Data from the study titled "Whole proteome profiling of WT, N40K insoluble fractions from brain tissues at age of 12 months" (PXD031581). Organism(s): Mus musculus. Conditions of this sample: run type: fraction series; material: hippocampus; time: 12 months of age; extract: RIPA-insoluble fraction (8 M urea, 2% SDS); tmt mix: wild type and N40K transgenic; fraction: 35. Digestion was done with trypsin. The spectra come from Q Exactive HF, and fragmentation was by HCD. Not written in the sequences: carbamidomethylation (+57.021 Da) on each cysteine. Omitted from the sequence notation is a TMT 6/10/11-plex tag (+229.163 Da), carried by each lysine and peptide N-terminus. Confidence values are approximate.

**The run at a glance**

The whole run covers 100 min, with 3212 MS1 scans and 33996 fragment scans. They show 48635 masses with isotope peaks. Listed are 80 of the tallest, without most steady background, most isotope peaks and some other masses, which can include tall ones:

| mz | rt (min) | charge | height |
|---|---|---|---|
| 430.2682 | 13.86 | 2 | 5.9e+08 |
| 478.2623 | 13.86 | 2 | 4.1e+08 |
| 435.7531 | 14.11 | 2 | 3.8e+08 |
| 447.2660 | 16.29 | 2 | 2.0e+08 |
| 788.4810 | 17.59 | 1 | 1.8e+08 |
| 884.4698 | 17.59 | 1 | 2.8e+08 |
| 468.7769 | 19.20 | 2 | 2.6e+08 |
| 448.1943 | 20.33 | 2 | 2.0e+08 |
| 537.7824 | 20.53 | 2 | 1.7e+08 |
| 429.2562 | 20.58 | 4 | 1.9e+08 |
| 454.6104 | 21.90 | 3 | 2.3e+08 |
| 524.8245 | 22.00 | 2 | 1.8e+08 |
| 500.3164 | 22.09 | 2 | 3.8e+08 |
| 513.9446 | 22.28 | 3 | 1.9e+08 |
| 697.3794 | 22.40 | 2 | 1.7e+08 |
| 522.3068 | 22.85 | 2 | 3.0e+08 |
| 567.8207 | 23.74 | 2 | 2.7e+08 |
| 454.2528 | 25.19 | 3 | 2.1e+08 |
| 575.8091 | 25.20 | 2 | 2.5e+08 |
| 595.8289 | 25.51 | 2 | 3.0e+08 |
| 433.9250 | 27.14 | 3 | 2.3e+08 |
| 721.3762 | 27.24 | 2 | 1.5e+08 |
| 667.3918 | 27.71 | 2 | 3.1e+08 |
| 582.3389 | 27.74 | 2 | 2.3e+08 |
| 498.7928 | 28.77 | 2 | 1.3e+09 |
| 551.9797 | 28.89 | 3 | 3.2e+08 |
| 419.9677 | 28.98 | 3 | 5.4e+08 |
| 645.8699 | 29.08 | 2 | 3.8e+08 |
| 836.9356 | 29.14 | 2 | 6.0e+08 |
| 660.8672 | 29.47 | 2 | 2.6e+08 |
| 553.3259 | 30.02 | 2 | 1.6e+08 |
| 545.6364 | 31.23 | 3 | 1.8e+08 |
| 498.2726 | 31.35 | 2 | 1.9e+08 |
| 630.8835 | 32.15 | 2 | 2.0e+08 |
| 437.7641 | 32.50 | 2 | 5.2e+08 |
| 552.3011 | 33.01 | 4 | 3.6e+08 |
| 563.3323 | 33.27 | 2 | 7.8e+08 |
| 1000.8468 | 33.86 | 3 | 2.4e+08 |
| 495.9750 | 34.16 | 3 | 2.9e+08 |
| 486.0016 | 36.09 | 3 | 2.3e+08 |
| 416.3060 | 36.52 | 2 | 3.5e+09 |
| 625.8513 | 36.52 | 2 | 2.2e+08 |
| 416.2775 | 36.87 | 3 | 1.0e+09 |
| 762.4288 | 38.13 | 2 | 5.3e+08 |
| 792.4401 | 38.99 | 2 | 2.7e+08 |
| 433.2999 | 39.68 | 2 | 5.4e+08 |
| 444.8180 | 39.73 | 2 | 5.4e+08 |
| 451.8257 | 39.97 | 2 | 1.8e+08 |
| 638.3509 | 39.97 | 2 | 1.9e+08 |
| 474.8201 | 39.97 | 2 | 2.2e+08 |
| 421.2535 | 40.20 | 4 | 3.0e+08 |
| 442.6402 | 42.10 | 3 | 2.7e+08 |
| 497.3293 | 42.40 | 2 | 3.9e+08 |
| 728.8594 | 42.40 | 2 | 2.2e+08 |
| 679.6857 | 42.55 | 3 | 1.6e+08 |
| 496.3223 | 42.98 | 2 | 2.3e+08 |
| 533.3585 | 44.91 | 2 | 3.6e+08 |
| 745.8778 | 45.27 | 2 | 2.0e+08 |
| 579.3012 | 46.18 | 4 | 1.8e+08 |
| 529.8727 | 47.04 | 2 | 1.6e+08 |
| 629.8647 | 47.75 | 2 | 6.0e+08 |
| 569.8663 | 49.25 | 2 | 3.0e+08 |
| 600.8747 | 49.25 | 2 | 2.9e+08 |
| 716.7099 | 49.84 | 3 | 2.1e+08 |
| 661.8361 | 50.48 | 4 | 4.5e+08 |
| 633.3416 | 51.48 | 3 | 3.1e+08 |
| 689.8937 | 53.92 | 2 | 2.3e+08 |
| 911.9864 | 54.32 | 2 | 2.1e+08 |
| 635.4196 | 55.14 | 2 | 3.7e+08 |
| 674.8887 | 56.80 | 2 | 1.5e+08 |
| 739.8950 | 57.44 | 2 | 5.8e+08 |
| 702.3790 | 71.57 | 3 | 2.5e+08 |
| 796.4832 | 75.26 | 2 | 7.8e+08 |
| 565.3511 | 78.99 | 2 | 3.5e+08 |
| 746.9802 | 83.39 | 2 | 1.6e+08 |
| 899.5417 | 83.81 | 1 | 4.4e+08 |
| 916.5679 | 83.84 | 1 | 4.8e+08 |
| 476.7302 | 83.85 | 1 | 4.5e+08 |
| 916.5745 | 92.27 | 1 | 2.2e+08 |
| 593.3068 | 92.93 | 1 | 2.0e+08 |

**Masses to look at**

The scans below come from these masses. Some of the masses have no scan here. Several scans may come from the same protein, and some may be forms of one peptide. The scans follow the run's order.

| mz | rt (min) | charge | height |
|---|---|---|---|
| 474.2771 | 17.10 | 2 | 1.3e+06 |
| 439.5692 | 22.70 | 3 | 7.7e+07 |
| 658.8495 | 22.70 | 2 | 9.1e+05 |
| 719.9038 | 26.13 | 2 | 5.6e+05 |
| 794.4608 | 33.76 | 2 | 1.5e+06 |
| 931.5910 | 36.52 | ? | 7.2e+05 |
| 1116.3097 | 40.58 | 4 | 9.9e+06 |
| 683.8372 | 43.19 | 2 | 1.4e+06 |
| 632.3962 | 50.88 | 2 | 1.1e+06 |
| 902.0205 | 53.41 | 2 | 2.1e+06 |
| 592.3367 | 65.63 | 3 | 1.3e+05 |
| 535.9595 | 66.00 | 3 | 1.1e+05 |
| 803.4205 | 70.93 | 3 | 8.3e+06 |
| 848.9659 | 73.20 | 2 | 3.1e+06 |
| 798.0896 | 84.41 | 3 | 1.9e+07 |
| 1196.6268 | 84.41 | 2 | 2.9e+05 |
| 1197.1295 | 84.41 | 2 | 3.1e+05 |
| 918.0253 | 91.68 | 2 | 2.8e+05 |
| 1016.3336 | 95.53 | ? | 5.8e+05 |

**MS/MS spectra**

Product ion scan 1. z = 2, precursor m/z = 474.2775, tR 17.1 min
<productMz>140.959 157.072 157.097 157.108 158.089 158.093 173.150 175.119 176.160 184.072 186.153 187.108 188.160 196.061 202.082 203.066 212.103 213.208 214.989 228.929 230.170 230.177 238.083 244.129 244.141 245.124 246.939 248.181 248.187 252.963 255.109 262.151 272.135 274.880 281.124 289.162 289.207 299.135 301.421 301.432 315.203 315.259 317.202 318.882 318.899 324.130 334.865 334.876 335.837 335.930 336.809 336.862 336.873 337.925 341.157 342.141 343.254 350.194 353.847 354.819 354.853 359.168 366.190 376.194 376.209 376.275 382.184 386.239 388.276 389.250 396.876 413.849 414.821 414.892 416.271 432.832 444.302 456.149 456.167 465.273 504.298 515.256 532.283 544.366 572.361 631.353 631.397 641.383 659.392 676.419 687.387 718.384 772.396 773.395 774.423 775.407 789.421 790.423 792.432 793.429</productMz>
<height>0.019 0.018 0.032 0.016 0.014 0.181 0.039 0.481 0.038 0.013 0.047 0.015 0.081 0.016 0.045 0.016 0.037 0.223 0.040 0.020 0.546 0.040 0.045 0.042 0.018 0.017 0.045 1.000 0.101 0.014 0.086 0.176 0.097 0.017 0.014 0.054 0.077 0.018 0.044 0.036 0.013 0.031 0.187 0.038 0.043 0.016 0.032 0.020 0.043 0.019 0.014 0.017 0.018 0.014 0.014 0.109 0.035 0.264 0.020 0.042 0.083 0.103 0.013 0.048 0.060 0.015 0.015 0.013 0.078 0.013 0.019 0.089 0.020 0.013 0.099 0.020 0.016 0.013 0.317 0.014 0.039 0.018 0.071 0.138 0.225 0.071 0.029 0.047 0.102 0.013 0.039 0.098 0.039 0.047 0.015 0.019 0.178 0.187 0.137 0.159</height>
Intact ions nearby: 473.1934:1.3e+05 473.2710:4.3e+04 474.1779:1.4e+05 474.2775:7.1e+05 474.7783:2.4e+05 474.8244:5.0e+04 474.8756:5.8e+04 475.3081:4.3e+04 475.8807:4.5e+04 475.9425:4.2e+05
Call: SVGVSNR
Est. probability: 95%
Source protein: GRB10-interacting GYF protein 2 (Gigyf2, Q6Y7W8)
Peak labels:
| m/z | ion |
|---|---|
| 175.119 | y1 |
| 289.162 | y2 |
| 376.194 | y3 |
| 532.283 | y5 |
| 631.353 | y6 |
| 317.202 | b1 |
| 416.271 | b2 |
| 572.361 | b4 |
| 659.392 | b5 |
| 157.108 | y1-H2O |
| 158.093 | y1-NH3 |
| 272.135 | y2-NH3 |
| 359.168 | y3-NH3 |
| 515.256 | y5-NH3 |
| 641.383 | b5-H2O |
| 289.207 | a1 |
| 388.276 | a2 |
| 544.366 | a4 |
| 631.397 | a5 |
| 465.273 | precursor-H2O++ |
| 244.129 | int. GVS |
| 230.170 | intact tag |

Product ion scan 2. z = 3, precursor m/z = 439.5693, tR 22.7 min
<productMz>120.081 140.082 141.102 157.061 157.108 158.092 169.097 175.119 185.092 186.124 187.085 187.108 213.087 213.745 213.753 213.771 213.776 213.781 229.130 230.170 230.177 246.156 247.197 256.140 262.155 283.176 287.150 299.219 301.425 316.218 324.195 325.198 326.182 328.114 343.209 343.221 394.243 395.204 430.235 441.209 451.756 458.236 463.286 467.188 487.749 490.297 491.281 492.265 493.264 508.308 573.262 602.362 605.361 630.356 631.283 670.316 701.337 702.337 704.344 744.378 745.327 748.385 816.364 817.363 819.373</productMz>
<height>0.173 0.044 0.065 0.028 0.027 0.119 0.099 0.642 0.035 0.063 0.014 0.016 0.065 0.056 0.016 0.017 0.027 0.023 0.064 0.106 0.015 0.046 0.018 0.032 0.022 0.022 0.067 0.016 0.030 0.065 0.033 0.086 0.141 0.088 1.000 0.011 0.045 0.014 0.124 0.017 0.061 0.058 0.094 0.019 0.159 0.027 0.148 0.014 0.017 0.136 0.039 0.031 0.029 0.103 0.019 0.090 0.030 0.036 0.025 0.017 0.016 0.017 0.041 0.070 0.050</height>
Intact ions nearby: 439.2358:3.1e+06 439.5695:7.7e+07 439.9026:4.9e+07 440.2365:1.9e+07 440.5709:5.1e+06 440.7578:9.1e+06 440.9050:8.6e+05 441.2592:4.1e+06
Call: NFRPDDPAR
Est. probability: 99%
Source protein: Dynamin-1 (Dnm1, P39053)
Peak labels:
| m/z | ion |
|---|---|
| 175.119 | y1 |
| 246.156 | y2 |
| 343.209 | y3 |
| 458.236 | y4 |
| 573.262 | y5 |
| 670.316 | y6 |
| 491.281 | b2 |
| 324.195 | b3++ |
| 430.235 | b5++ |
| 487.749 | b6++ |
| 157.108 | y1-H2O |
| 158.092 | y1-NH3 |
| 229.130 | y2-NH3 |
| 325.198 | y3-H2O |
| 326.182 | y3-NH3 |
| 441.209 | y4-NH3 |
| 630.356 | b3-NH3 |
| 316.218 | a1 |
| 463.286 | a2 |
| 141.102 | int. PA-CO |
| 169.097 | int. PA |
| 185.092 | int. PD-CO |
| 213.087 | int. PD |
| 328.114 | int. PDD |
| 120.081 | F immonium |
| 230.170 | intact tag |

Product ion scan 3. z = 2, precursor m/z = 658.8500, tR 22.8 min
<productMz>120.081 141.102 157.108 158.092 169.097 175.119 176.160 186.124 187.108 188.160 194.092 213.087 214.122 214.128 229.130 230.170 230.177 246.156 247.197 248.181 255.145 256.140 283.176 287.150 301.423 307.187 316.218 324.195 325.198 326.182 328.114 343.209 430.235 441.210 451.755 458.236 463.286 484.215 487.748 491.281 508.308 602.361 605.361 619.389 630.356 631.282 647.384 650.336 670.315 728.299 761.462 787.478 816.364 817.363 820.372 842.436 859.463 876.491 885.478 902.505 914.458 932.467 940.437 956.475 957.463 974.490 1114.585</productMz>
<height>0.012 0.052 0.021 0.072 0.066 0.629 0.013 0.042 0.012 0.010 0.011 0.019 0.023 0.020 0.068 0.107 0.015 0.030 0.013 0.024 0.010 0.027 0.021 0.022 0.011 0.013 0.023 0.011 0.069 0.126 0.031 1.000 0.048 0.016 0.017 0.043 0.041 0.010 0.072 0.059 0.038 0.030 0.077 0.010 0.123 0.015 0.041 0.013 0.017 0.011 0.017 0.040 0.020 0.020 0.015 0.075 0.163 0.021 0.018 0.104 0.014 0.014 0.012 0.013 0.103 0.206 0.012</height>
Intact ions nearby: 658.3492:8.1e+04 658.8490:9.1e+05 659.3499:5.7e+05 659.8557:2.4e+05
The same neutral mass as scan 2, in a different charge state and at about the same time. Shared peaks include scan 2's b2, b5++, b6++, y1, y2, y3, y4 and y6.
Call: NFRPDDPAR
Est. probability: 99%
Source protein: Dynamin-1 (Dnm1, P39053)
Peak labels:
| m/z | ion |
|---|---|
| 175.119 | y1 |
| 246.156 | y2 |
| 343.209 | y3 |
| 458.236 | y4 |
| 670.315 | y6 |
| 491.281 | b2 |
| 647.384 | b3 |
| 859.463 | b5 |
| 430.235 | b5++ |
| 974.490 | b6 |
| 487.748 | b6++ |
| 157.108 | y1-H2O |
| 158.092 | y1-NH3 |
| 229.130 | y2-NH3 |
| 325.198 | y3-H2O |
| 326.182 | y3-NH3 |
| 441.210 | y4-NH3 |
| 630.356 | b3-NH3 |
| 842.436 | b5-NH3 |
| 956.475 | b6-H2O |
| 957.463 | b6-NH3 |
| 316.218 | a1 |
| 463.286 | a2 |
| 619.389 | a3 |
| 650.336 | precursor-NH3++ |
| 141.102 | int. PA-CO |
| 169.097 | int. PA |
| 213.087 | int. PD |
| 328.114 | int. PDD |
| 484.215 | int. RPDD |
| 120.081 | F immonium |
| 230.170 | intact tag |

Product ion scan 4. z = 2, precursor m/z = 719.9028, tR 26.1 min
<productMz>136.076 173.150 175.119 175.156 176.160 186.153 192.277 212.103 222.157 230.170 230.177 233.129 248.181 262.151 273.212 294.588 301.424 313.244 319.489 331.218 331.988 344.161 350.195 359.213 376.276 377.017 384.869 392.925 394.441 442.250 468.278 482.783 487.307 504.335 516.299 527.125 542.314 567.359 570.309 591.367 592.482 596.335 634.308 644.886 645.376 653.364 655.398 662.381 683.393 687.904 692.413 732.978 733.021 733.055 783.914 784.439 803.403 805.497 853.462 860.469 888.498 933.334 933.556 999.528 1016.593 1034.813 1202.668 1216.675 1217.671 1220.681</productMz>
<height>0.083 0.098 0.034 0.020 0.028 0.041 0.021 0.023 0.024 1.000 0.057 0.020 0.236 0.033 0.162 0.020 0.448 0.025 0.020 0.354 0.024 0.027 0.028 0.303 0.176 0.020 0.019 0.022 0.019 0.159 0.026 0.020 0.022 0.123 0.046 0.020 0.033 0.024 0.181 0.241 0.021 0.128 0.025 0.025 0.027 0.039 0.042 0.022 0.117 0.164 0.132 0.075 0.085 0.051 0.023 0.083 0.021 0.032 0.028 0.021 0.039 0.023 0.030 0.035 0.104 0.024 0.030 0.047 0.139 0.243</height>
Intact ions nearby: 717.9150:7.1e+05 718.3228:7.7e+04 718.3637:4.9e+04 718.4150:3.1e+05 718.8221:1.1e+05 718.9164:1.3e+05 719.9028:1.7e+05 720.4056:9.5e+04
Call: EM[Oxidation]QLTSQK
Est. probability: 99%
Source protein: Citron Rho-interacting kinase (Cit, P49025)
Peak labels:
| m/z | ion |
|---|---|
| 376.276 | y1 |
| 504.335 | y2 |
| 591.367 | y3 |
| 692.413 | y4 |
| 805.497 | y5 |
| 933.556 | y6 |
| 359.213 | b1 |
| 634.308 | b3 |
| 487.307 | y2-NH3 |
| 1016.593 | y7-CH4SO |
| 442.250 | b2-CH4SO |
| 570.309 | b3-CH4SO |
| 683.393 | b4-CH4SO |
| 784.439 | b5-CH4SO |
| 999.528 | b7-CH4SO |
| 331.218 | a1 |
| 687.904 | precursor-CH4SO++ |
| 230.170 | intact tag |

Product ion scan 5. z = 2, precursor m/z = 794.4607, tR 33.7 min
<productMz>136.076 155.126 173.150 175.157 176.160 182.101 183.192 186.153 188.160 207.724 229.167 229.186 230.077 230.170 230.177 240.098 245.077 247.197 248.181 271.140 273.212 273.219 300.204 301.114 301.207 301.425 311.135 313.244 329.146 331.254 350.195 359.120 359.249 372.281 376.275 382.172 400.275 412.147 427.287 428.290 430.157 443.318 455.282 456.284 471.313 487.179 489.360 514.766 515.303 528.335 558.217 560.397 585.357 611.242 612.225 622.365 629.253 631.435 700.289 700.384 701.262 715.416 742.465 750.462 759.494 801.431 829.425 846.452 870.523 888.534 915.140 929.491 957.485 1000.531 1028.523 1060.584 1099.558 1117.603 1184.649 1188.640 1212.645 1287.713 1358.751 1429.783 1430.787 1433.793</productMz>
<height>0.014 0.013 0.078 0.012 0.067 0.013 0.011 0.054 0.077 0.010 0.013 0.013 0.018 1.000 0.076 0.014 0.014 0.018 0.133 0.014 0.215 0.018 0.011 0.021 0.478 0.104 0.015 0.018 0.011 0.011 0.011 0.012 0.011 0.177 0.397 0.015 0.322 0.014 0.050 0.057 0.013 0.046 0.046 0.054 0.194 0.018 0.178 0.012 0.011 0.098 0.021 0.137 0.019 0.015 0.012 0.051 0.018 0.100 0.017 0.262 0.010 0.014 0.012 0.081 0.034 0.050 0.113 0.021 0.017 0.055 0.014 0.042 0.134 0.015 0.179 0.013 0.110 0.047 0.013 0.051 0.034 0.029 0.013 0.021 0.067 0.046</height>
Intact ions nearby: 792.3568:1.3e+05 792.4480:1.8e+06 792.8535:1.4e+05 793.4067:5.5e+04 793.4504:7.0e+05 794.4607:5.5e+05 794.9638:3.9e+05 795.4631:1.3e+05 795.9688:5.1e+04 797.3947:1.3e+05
Call: AVAGGDEQAAIK
Est. probability: 99%
Source protein: RanBP-type and C3HC4-type zinc finger-containing protein 1 (Rbck1, Q9WUB0)
Peak labels:
| m/z | ion |
|---|---|
| 376.275 | y1 |
| 489.360 | y2 |
| 560.397 | y3 |
| 631.435 | y4 |
| 759.494 | y5 |
| 888.534 | y6 |
| 1060.584 | y8 |
| 1117.603 | y9 |
| 1188.640 | y10 |
| 1287.713 | y11 |
| 301.207 | b1 |
| 400.275 | b2 |
| 471.313 | b3 |
| 528.335 | b4 |
| 585.357 | b5 |
| 700.384 | b6 |
| 829.425 | b7 |
| 957.485 | b8 |
| 1028.523 | b9 |
| 1099.558 | b10 |
| 1212.645 | b11 |
| 359.249 | y1-NH3 |
| 742.465 | y5-NH3 |
| 870.523 | y6-H2O |
| 273.212 | a1 |
| 372.281 | a2 |
| 443.318 | a3 |
| 801.431 | a7 |
| 929.491 | a8 |
| 1000.531 | a9 |
| 1184.649 | a11 |
| 230.077 | int. GGD |
| 245.077 | int. DE |
| 271.140 | int. QAA |
| 301.114 | int. AGGD |
| 311.135 | int. EQA-H2O |
| 329.146 | int. EQA |
| 359.120 | int. GGDE |
| 430.157 | int. GDEQ |
| 230.170 | intact tag |

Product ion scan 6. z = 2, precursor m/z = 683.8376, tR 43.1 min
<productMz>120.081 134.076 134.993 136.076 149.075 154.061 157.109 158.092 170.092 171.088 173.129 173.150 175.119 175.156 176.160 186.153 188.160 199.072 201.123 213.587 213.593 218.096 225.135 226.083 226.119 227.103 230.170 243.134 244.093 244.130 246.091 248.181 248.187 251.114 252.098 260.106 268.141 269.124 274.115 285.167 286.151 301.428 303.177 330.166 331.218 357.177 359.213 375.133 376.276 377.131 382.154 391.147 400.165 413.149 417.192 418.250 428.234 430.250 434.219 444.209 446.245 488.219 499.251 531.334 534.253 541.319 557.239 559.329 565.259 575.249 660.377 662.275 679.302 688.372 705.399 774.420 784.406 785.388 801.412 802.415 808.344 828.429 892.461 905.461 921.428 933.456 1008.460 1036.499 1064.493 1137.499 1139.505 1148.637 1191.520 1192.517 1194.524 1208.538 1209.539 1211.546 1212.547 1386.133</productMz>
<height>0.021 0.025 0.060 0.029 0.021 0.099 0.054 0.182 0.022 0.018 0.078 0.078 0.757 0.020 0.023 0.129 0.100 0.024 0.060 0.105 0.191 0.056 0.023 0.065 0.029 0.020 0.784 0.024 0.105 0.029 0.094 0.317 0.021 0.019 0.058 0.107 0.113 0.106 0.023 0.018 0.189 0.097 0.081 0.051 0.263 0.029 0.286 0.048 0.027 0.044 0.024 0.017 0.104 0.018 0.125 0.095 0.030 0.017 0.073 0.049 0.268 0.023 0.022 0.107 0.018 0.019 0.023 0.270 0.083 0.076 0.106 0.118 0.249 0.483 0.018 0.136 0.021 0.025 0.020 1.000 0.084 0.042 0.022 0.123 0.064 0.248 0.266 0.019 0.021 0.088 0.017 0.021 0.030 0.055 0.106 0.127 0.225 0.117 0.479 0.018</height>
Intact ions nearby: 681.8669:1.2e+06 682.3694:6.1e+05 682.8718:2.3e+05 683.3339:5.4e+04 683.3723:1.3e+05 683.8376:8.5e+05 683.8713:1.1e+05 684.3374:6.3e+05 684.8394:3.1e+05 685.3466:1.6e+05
Call: ESLENMMQR
Est. probability: 99%
Source protein: Citron Rho-interacting kinase (Cit, P49025)
Peak labels:
| m/z | ion |
|---|---|
| 175.119 | y1 |
| 303.177 | y2 |
| 434.219 | y3 |
| 565.259 | y4 |
| 679.302 | y5 |
| 808.344 | y6 |
| 921.428 | y7 |
| 1008.460 | y8 |
| 359.213 | b1 |
| 446.245 | b2 |
| 559.329 | b3 |
| 688.372 | b4 |
| 802.415 | b5 |
| 933.456 | b6 |
| 1064.493 | b7 |
| 157.109 | y1-H2O |
| 158.092 | y1-NH3 |
| 285.167 | y2-H2O |
| 286.151 | y2-NH3 |
| 417.192 | y3-NH3 |
| 662.275 | y5-NH3 |
| 428.234 | b2-H2O |
| 541.319 | b3-H2O |
| 784.406 | b5-H2O |
| 785.388 | b5-NH3 |
| 331.218 | a1 |
| 418.250 | a2 |
| 531.334 | a3 |
| 660.377 | a4 |
| 774.420 | a5 |
| 905.461 | a6 |
| 1036.499 | a7 |
| 173.129 | int. SL-CO |
| 201.123 | int. SL |
| 218.096 | int. NM-CO |
| 226.083 | int. EN-H2O |
| 243.134 | int. LE |
| 244.093 | int. EN |
| 246.091 | int. NM |
| 260.106 | int. MQ |
| 330.166 | int. SLE |
| 357.177 | int. LEN |
| 375.133 | int. ENM |
| 377.131 | int. NMM |
| 391.147 | int. MMQ |
| 444.209 | int. SLEN |
| 488.219 | int. LENM |
| 230.170 | intact tag |

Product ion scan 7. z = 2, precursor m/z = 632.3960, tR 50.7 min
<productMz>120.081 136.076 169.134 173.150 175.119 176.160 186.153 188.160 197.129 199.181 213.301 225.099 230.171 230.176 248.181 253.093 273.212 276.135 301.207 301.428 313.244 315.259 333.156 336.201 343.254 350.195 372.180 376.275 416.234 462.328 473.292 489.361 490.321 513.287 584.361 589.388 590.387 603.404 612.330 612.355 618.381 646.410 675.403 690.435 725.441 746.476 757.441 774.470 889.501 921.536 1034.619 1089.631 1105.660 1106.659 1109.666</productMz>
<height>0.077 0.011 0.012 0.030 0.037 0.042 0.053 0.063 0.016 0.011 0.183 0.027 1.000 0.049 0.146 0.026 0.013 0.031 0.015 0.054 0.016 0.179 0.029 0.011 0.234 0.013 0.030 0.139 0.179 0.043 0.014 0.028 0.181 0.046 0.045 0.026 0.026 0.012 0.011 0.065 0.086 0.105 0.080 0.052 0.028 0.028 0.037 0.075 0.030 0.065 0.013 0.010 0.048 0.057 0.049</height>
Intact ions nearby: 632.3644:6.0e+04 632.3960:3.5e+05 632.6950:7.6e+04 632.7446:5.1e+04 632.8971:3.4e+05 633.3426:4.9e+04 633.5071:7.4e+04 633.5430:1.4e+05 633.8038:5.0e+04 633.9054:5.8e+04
Call: LFQGVNK
Est. probability: 99%
Source protein: GRB10-interacting GYF protein 2 (Gigyf2, Q6Y7W8)
Peak labels:
| m/z | ion |
|---|---|
| 376.275 | y1 |
| 589.388 | y3 |
| 646.410 | y4 |
| 921.536 | y6 |
| 343.254 | b1 |
| 490.321 | b2 |
| 618.381 | b3 |
| 675.403 | b4 |
| 774.470 | b5 |
| 473.292 | y2-NH3 |
| 757.441 | b5-NH3 |
| 315.259 | a1 |
| 462.328 | a2 |
| 590.387 | a3 |
| 746.476 | a5 |
| 333.156 | int. FQG |
| 120.081 | F immonium |
| 230.171 | intact tag |

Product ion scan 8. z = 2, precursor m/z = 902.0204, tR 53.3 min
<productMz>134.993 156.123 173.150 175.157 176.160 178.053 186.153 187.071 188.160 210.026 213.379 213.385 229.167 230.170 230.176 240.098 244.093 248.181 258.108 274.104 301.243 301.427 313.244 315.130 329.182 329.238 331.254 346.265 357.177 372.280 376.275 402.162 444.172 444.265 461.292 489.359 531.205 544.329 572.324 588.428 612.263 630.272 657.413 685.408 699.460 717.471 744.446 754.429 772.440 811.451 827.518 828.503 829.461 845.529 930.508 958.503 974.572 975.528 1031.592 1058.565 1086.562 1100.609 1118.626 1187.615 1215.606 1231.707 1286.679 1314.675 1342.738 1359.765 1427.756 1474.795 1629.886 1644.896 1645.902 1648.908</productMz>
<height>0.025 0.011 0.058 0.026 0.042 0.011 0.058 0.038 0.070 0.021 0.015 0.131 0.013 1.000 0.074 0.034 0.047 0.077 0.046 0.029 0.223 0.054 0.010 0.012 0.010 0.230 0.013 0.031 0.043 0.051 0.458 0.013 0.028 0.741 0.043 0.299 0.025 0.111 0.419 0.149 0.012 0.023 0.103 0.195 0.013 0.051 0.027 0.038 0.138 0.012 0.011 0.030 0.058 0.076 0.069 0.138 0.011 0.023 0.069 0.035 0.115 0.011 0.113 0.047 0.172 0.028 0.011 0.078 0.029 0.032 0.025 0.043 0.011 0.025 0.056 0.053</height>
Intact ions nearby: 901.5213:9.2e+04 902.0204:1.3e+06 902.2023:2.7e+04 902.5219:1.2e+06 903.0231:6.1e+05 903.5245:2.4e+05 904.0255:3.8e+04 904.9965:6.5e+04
Call: VDQLSGEQEVLK
Est. probability: 99%
Source protein: C-Jun-amino-terminal kinase-interacting protein 3 (Mapk8ip3, Q9ESN9)
Peak labels:
| m/z | ion |
|---|---|
| 376.275 | y1 |
| 489.359 | y2 |
| 588.428 | y3 |
| 717.471 | y4 |
| 845.529 | y5 |
| 974.572 | y6 |
| 1031.592 | y7 |
| 1118.626 | y8 |
| 1231.707 | y9 |
| 1359.765 | y10 |
| 1474.795 | y11 |
| 329.238 | b1 |
| 444.265 | b2 |
| 572.324 | b3 |
| 685.408 | b4 |
| 772.440 | b5 |
| 829.461 | b6 |
| 958.503 | b7 |
| 1086.562 | b8 |
| 1215.606 | b9 |
| 1314.675 | b10 |
| 1427.756 | b11 |
| 699.460 | y4-H2O |
| 827.518 | y5-H2O |
| 828.503 | y5-NH3 |
| 1100.609 | y8-H2O |
| 1342.738 | y10-NH3 |
| 754.429 | b5-H2O |
| 811.451 | b6-H2O |
| 301.243 | a1 |
| 544.329 | a3 |
| 657.413 | a4 |
| 744.446 | a5 |
| 930.508 | a7 |
| 1058.565 | a8 |
| 1187.615 | a9 |
| 1286.679 | a10 |
| 187.071 | int. GE |
| 240.098 | int. EQ-H2O |
| 244.093 | int. DQ |
| 258.108 | int. EQ |
| 274.104 | int. SGE |
| 315.130 | int. GEQ |
| 329.182 | int. QLS |
| 357.177 | int. DQL |
| 402.162 | int. SGEQ |
| 444.172 | int. GEQE |
| 230.170 | intact tag |

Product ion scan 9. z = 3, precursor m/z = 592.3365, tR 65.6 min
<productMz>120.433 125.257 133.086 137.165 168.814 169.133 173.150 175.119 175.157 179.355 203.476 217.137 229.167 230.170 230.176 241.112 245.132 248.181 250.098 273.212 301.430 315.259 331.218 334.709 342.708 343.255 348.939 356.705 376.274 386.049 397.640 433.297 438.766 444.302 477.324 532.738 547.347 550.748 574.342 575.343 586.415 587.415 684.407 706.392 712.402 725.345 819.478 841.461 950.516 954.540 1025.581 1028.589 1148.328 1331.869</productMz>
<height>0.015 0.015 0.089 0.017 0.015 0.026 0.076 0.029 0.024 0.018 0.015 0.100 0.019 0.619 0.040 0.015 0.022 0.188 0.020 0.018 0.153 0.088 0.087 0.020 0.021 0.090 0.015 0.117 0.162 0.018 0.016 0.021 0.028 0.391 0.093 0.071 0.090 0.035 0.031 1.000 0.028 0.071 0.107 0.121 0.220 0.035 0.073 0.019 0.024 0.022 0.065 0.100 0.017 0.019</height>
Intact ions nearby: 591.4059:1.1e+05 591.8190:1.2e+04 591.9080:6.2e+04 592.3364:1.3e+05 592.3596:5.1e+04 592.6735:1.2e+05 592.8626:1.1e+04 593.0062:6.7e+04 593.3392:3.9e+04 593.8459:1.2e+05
Call: TIMHLMIN[Deamidated]NTK
Est. probability: 70%
Other possibilities: TIMHLMINN[Deamidated]TK 30%
Same sequence; the site is what is uncertain.
Source protein: Dynamin-1 (Dnm1, P39053) (or a close relative)
Peak labels, taking the likeliest candidate:
| m/z | ion |
|---|---|
| 376.274 | y1 |
| 477.324 | y2 |
| 706.392 | y4 |
| 819.478 | y5 |
| 950.516 | y6 |
| 331.218 | b1 |
| 444.302 | b2 |
| 575.343 | b3 |
| 712.402 | b4 |
| 356.705 | b4++ |
| 574.342 | y3-NH3 |
| 547.347 | a3 |
| 684.407 | a4 |
| 217.137 | int. IM-CO |
| 245.132 | int. IM |
| 230.170 | intact tag |

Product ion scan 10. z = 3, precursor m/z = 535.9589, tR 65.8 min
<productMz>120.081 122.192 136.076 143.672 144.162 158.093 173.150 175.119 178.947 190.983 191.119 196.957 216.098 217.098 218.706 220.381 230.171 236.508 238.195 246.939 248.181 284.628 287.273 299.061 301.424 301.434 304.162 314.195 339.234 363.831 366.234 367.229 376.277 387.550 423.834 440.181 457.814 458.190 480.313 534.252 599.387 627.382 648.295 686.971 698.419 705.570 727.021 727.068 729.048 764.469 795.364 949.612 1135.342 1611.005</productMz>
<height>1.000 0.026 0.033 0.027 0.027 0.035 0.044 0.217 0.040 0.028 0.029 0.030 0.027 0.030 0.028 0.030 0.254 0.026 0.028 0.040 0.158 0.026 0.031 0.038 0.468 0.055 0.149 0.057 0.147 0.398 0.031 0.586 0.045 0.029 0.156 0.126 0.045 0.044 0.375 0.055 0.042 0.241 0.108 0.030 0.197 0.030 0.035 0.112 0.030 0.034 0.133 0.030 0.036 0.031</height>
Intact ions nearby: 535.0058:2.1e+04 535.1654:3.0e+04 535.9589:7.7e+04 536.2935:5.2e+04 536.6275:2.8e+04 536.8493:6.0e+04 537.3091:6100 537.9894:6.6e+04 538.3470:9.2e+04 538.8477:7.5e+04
Call: HIFALFNTEQ[Deamidated]R
Est. probability: 99%
Source protein: Dynamin-1 (Dnm1, P39053)
Peak labels:
| m/z | ion |
|---|---|
| 175.119 | y1 |
| 304.162 | y2 |
| 534.252 | y4 |
| 648.295 | y5 |
| 795.364 | y6 |
| 367.229 | b1 |
| 480.313 | b2 |
| 627.382 | b3 |
| 314.195 | b3++ |
| 698.419 | b4 |
| 158.093 | y1-NH3 |
| 339.234 | a1 |
| 599.387 | a3 |
| 216.098 | int. NT |
| 120.081 | F immonium |
| 230.171 | intact tag |

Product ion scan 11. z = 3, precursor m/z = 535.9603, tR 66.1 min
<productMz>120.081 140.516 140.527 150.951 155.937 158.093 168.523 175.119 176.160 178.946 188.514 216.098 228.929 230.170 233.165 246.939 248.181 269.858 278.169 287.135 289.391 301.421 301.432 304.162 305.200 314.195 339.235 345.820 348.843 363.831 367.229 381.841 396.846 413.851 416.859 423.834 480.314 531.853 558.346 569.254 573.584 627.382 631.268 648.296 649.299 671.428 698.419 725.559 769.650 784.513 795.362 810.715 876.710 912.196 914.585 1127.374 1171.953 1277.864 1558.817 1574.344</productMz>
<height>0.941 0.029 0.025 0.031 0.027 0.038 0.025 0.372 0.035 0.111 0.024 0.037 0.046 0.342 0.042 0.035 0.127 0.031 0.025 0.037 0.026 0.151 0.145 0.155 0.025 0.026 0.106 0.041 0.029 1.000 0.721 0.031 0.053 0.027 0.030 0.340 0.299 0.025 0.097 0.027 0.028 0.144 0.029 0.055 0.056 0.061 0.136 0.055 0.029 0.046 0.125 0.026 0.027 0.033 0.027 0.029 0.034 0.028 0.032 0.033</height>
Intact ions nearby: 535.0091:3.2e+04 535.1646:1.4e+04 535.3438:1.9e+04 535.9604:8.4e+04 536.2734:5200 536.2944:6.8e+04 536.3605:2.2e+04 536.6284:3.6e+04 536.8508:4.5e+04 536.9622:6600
Same precursor as scan 10 and at about the same time. Shared peaks include scan 10's b2, b3, b3++, b4, y1, y2, y5 and y6.
Call: HIFALFNTEQ[Deamidated]R
Est. probability: 99%
Source protein: Dynamin-1 (Dnm1, P39053)
Peak labels:
| m/z | ion |
|---|---|
| 175.119 | y1 |
| 304.162 | y2 |
| 648.296 | y5 |
| 795.362 | y6 |
| 367.229 | b1 |
| 480.314 | b2 |
| 627.382 | b3 |
| 314.195 | b3++ |
| 698.419 | b4 |
| 158.093 | y1-NH3 |
| 287.135 | y2-NH3 |
| 631.268 | y5-NH3 |
| 339.235 | a1 |
| 216.098 | int. NT |
| 120.081 | F immonium |
| 230.170 | intact tag |

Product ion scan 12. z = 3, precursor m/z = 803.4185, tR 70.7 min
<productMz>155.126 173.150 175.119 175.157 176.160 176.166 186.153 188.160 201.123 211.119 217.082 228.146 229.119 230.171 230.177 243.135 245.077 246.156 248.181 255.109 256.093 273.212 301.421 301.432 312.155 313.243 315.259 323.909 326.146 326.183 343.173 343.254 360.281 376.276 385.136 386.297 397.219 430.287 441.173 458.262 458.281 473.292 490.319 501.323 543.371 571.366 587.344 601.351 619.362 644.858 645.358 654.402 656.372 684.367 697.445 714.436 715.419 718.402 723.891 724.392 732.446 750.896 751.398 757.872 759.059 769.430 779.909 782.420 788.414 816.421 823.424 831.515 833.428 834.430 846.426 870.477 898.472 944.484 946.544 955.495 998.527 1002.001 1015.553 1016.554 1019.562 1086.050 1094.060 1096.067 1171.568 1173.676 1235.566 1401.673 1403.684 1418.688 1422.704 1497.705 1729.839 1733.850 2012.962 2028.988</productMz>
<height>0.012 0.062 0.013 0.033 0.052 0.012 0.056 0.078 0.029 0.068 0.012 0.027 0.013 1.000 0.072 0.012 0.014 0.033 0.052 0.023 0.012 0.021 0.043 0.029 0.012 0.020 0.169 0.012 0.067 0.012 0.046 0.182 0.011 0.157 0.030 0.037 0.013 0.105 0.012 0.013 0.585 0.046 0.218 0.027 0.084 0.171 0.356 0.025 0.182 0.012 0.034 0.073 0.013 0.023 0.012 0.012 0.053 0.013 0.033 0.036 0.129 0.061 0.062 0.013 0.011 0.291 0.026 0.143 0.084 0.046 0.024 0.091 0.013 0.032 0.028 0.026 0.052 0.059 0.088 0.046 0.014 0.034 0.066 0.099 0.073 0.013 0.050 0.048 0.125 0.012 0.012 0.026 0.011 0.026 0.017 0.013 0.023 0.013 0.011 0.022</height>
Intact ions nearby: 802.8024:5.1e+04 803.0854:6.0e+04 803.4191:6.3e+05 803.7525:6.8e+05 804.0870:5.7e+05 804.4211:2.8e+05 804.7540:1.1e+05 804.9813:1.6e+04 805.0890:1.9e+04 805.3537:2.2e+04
Call: LDLM[Oxidation]DEGTDARDVLENK
Est. probability: 99%
Source protein: Dynamin-1 (Dnm1, P39053) (or a close relative)
Peak labels:
| m/z | ion |
|---|---|
| 376.276 | y1 |
| 490.319 | y2 |
| 619.362 | y3 |
| 732.446 | y4 |
| 831.515 | y5 |
| 946.544 | y6 |
| 1173.676 | y8 |
| 587.344 | y8++ |
| 644.858 | y9++ |
| 723.891 | y11++ |
| 788.414 | y12++ |
| 343.254 | b1 |
| 458.281 | b2 |
| 571.366 | b3 |
| 718.402 | b4 |
| 833.428 | b5 |
| 1235.566 | b9 |
| 473.292 | y2-NH3 |
| 601.351 | y3-H2O |
| 714.436 | y4-H2O |
| 715.419 | y4-NH3 |
| 654.402 | b4-CH4SO |
| 769.430 | b5-CH4SO |
| 898.472 | b6-CH4SO |
| 955.495 | b7-CH4SO |
| 1171.568 | b9-CH4SO |
| 315.259 | a1 |
| 430.287 | a2 |
| 543.371 | a3 |
| 201.123 | int. DL-CO |
| 217.082 | int. TD |
| 228.146 | int. AR |
| 229.119 | int. DL |
| 243.135 | int. LE |
| 245.077 | int. DE |
| 343.173 | int. DAR |
| 230.171 | intact tag |
| 724.392 | y11++ isotope |

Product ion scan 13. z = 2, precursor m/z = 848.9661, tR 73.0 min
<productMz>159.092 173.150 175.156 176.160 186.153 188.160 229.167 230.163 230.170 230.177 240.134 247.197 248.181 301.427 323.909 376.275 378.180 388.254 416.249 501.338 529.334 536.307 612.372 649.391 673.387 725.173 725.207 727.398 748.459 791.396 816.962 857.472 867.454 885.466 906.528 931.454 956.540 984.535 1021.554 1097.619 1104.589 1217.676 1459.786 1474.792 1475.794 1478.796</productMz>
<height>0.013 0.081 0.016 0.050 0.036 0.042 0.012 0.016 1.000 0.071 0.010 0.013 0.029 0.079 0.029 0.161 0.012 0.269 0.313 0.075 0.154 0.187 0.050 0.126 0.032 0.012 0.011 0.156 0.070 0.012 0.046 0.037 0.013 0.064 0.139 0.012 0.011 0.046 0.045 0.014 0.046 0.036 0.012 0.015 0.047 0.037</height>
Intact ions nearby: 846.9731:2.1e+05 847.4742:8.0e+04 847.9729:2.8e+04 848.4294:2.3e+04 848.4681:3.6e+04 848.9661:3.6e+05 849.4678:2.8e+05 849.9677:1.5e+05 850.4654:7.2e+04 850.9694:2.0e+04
Call: WLM[Oxidation]DGTVLCK
Est. probability: 99%
Source protein: Transgelin-3 (Tagln3, Q9R1Q8)
Peak labels:
| m/z | ion |
|---|---|
| 376.275 | y1 |
| 536.307 | y2 |
| 649.391 | y3 |
| 748.459 | y4 |
| 906.528 | y6 |
| 1021.554 | y7 |
| 416.249 | b1 |
| 529.334 | b2 |
| 791.396 | b4 |
| 1104.589 | y8-CH4SO |
| 1217.676 | y9-CH4SO |
| 612.372 | b3-CH4SO |
| 727.398 | b4-CH4SO |
| 885.466 | b6-CH4SO |
| 931.454 | b6-H2O |
| 984.535 | b7-CH4SO |
| 1097.619 | b8-CH4SO |
| 388.254 | a1 |
| 501.338 | a2 |
| 816.962 | precursor-CH4SO++ |
| 159.092 | W immonium |
| 230.170 | intact tag |

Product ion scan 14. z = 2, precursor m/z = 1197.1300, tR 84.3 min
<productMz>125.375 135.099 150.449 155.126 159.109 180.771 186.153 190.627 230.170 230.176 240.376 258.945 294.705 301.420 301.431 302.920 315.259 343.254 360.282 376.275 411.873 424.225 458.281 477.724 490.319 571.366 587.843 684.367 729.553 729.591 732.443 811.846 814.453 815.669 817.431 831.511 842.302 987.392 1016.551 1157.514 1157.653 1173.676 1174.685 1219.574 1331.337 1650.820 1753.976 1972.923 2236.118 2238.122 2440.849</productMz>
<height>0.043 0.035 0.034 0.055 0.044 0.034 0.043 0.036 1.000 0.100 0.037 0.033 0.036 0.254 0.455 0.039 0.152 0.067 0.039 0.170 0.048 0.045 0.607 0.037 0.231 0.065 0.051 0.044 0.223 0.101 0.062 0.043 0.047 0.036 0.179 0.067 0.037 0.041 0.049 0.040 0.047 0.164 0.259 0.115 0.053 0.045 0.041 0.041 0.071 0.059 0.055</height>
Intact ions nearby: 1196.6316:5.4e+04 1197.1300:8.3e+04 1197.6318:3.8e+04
Call: LDLMDEGTDARDVLENK selected as M+1
Est. probability: 99%
Source protein: Dynamin-1 (Dnm1, P39053) (or a close relative)
Peak labels:
| m/z | ion |
|---|---|
| 376.275 | y1 |
| 490.319 | y2 |
| 732.443 | y4 |
| 831.511 | y5 |
| 1173.676 | y8 |
| 343.254 | b1 |
| 458.281 | b2 |
| 571.366 | b3 |
| 817.431 | b5 |
| 1219.574 | b9 |
| 315.259 | a1 |
| 230.170 | intact tag |
| 1174.685 | y8 isotope |

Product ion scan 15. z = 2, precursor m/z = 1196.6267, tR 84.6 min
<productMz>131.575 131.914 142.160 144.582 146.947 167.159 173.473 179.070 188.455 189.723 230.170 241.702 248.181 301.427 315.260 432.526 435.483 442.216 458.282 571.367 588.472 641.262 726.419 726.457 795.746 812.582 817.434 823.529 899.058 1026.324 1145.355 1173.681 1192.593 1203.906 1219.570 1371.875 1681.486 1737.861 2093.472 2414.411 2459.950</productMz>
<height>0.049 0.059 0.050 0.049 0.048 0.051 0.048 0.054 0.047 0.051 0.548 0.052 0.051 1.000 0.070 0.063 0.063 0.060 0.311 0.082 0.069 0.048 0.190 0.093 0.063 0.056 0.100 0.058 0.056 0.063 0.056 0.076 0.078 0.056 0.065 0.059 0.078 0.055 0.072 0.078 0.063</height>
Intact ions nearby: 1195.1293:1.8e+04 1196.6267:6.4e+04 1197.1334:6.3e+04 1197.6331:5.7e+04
Relative to scan 12, this peptide measures about 15.99 Da lighter. Shared peaks include that scan's b2, b3 and y8. Shifted by that mass: scan 12's b5 to 817.434, b9 to 1219.570.
Call: LDLMDEGTDARDVLENK
Est. probability: 90%
Source protein: Dynamin-1 (Dnm1, P39053) (or a close relative)
Peak labels:
| m/z | ion |
|---|---|
| 1173.681 | y8 |
| 458.282 | b2 |
| 571.367 | b3 |
| 817.434 | b5 |
| 1219.570 | b9 |
| 315.260 | a1 |
| 230.170 | intact tag |

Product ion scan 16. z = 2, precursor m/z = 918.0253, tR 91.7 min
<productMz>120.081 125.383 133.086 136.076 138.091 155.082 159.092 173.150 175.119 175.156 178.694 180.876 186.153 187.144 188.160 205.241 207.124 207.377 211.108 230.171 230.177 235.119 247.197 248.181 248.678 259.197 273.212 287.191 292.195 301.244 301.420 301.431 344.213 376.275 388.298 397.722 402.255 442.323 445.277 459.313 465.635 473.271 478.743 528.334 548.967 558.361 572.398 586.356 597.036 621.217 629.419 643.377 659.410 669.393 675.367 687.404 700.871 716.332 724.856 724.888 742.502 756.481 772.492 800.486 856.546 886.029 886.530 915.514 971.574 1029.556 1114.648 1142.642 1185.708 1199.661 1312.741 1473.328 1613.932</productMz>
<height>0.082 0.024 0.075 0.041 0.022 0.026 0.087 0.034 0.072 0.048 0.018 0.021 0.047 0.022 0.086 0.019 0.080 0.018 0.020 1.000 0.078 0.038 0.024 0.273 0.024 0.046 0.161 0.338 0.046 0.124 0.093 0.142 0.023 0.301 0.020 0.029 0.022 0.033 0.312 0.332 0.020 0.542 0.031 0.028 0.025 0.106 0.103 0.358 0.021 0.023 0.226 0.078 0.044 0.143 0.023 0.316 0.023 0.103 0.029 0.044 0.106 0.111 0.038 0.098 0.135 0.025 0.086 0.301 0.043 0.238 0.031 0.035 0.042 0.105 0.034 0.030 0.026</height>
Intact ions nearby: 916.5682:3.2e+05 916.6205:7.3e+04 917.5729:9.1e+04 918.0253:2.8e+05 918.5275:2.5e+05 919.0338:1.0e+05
Call: GWLTIN[Deamidated]NIGIM[Oxidation]K
Est. probability: 95%
Source protein: Dynamin-1 (Dnm1, P39053)
Peak labels:
| m/z | ion |
|---|---|
| 376.275 | y1 |
| 287.191 | b1 |
| 473.271 | b2 |
| 586.356 | b3 |
| 687.404 | b4 |
| 800.486 | b5 |
| 915.514 | b6 |
| 1029.556 | b7 |
| 1142.642 | b8 |
| 1199.661 | b9 |
| 1312.741 | b10 |
| 459.313 | y2-CH4SO |
| 572.398 | y3-CH4SO |
| 629.419 | y4-CH4SO |
| 742.502 | y5-CH4SO |
| 856.546 | y6-CH4SO |
| 971.574 | y7-CH4SO |
| 1185.708 | y9-CH4SO |
| 669.393 | b4-H2O |
| 259.197 | a1 |
| 445.277 | a2 |
| 558.361 | a3 |
| 659.410 | a4 |
| 772.492 | a5 |
| 1114.648 | a8 |
| 886.029 | precursor-CH4SO++ |
| 159.092 | W immonium |
| 230.171 | intact tag |

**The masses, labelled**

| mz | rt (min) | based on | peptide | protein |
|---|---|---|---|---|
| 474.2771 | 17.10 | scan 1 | SVGVSNR | Gigyf2 |
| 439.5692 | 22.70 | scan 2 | NFRPDDPAR | Dnm1 |
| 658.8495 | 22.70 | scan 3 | NFRPDDPAR | Dnm1 |
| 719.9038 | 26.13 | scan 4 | EM[Oxidation]QLTSQK | Cit |
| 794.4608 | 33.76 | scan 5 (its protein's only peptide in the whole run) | AVAGGDEQAAIK | Rbck1 (rests on one peptide) |
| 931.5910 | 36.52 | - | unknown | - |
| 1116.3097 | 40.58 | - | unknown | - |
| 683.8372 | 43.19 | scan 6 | ESLENMMQR | Cit |
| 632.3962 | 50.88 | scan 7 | LFQGVNK | Gigyf2 |
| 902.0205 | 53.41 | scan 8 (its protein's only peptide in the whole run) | VDQLSGEQEVLK | Mapk8ip3 (rests on one peptide) |
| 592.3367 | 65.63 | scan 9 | TIMHLMIN[Deamidated]NTK (site uncertain) | Dnm1 (or a close relative) |
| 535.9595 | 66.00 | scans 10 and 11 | HIFALFNTEQ[Deamidated]R | Dnm1 |
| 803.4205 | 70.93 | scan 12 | LDLM[Oxidation]DEGTDARDVLENK | Dnm1 (or a close relative) |
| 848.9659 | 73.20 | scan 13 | WLM[Oxidation]DGTVLCK | Tagln3 |
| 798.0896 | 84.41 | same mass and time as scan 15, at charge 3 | LDLMDEGTDARDVLENK | Dnm1 (or a close relative) |
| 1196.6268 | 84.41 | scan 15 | LDLMDEGTDARDVLENK | Dnm1 (or a close relative) |
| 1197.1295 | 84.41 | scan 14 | LDLMDEGTDARDVLENK selected as M+1 | Dnm1 (or a close relative) |
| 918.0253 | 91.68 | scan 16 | GWLTIN[Deamidated]NIGIM[Oxidation]K | Dnm1 |
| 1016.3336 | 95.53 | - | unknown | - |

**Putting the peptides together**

- Scans 1 and 7: 2 peptides of GRB10-interacting GYF protein 2 (Gigyf2, Q6Y7W8). These scans cover residues 1110-1116 and 1130-1136 of its 1291 residues.
- Scans 2, 3, 9, 10, 11, 12, 14, 15 and 16: 5 peptides of Dynamin-1 (Dnm1, P39053). These scans cover residues 207-223, 316-324, 524-535, 584-594 and 684-694 of its 867 residues. 2 of the peptides could also come from a close relative.
- Scans 4 and 6: 2 peptides of Citron Rho-interacting kinase (Cit, P49025). These scans cover residues 781-789 and 1043-1050 of its 2055 residues.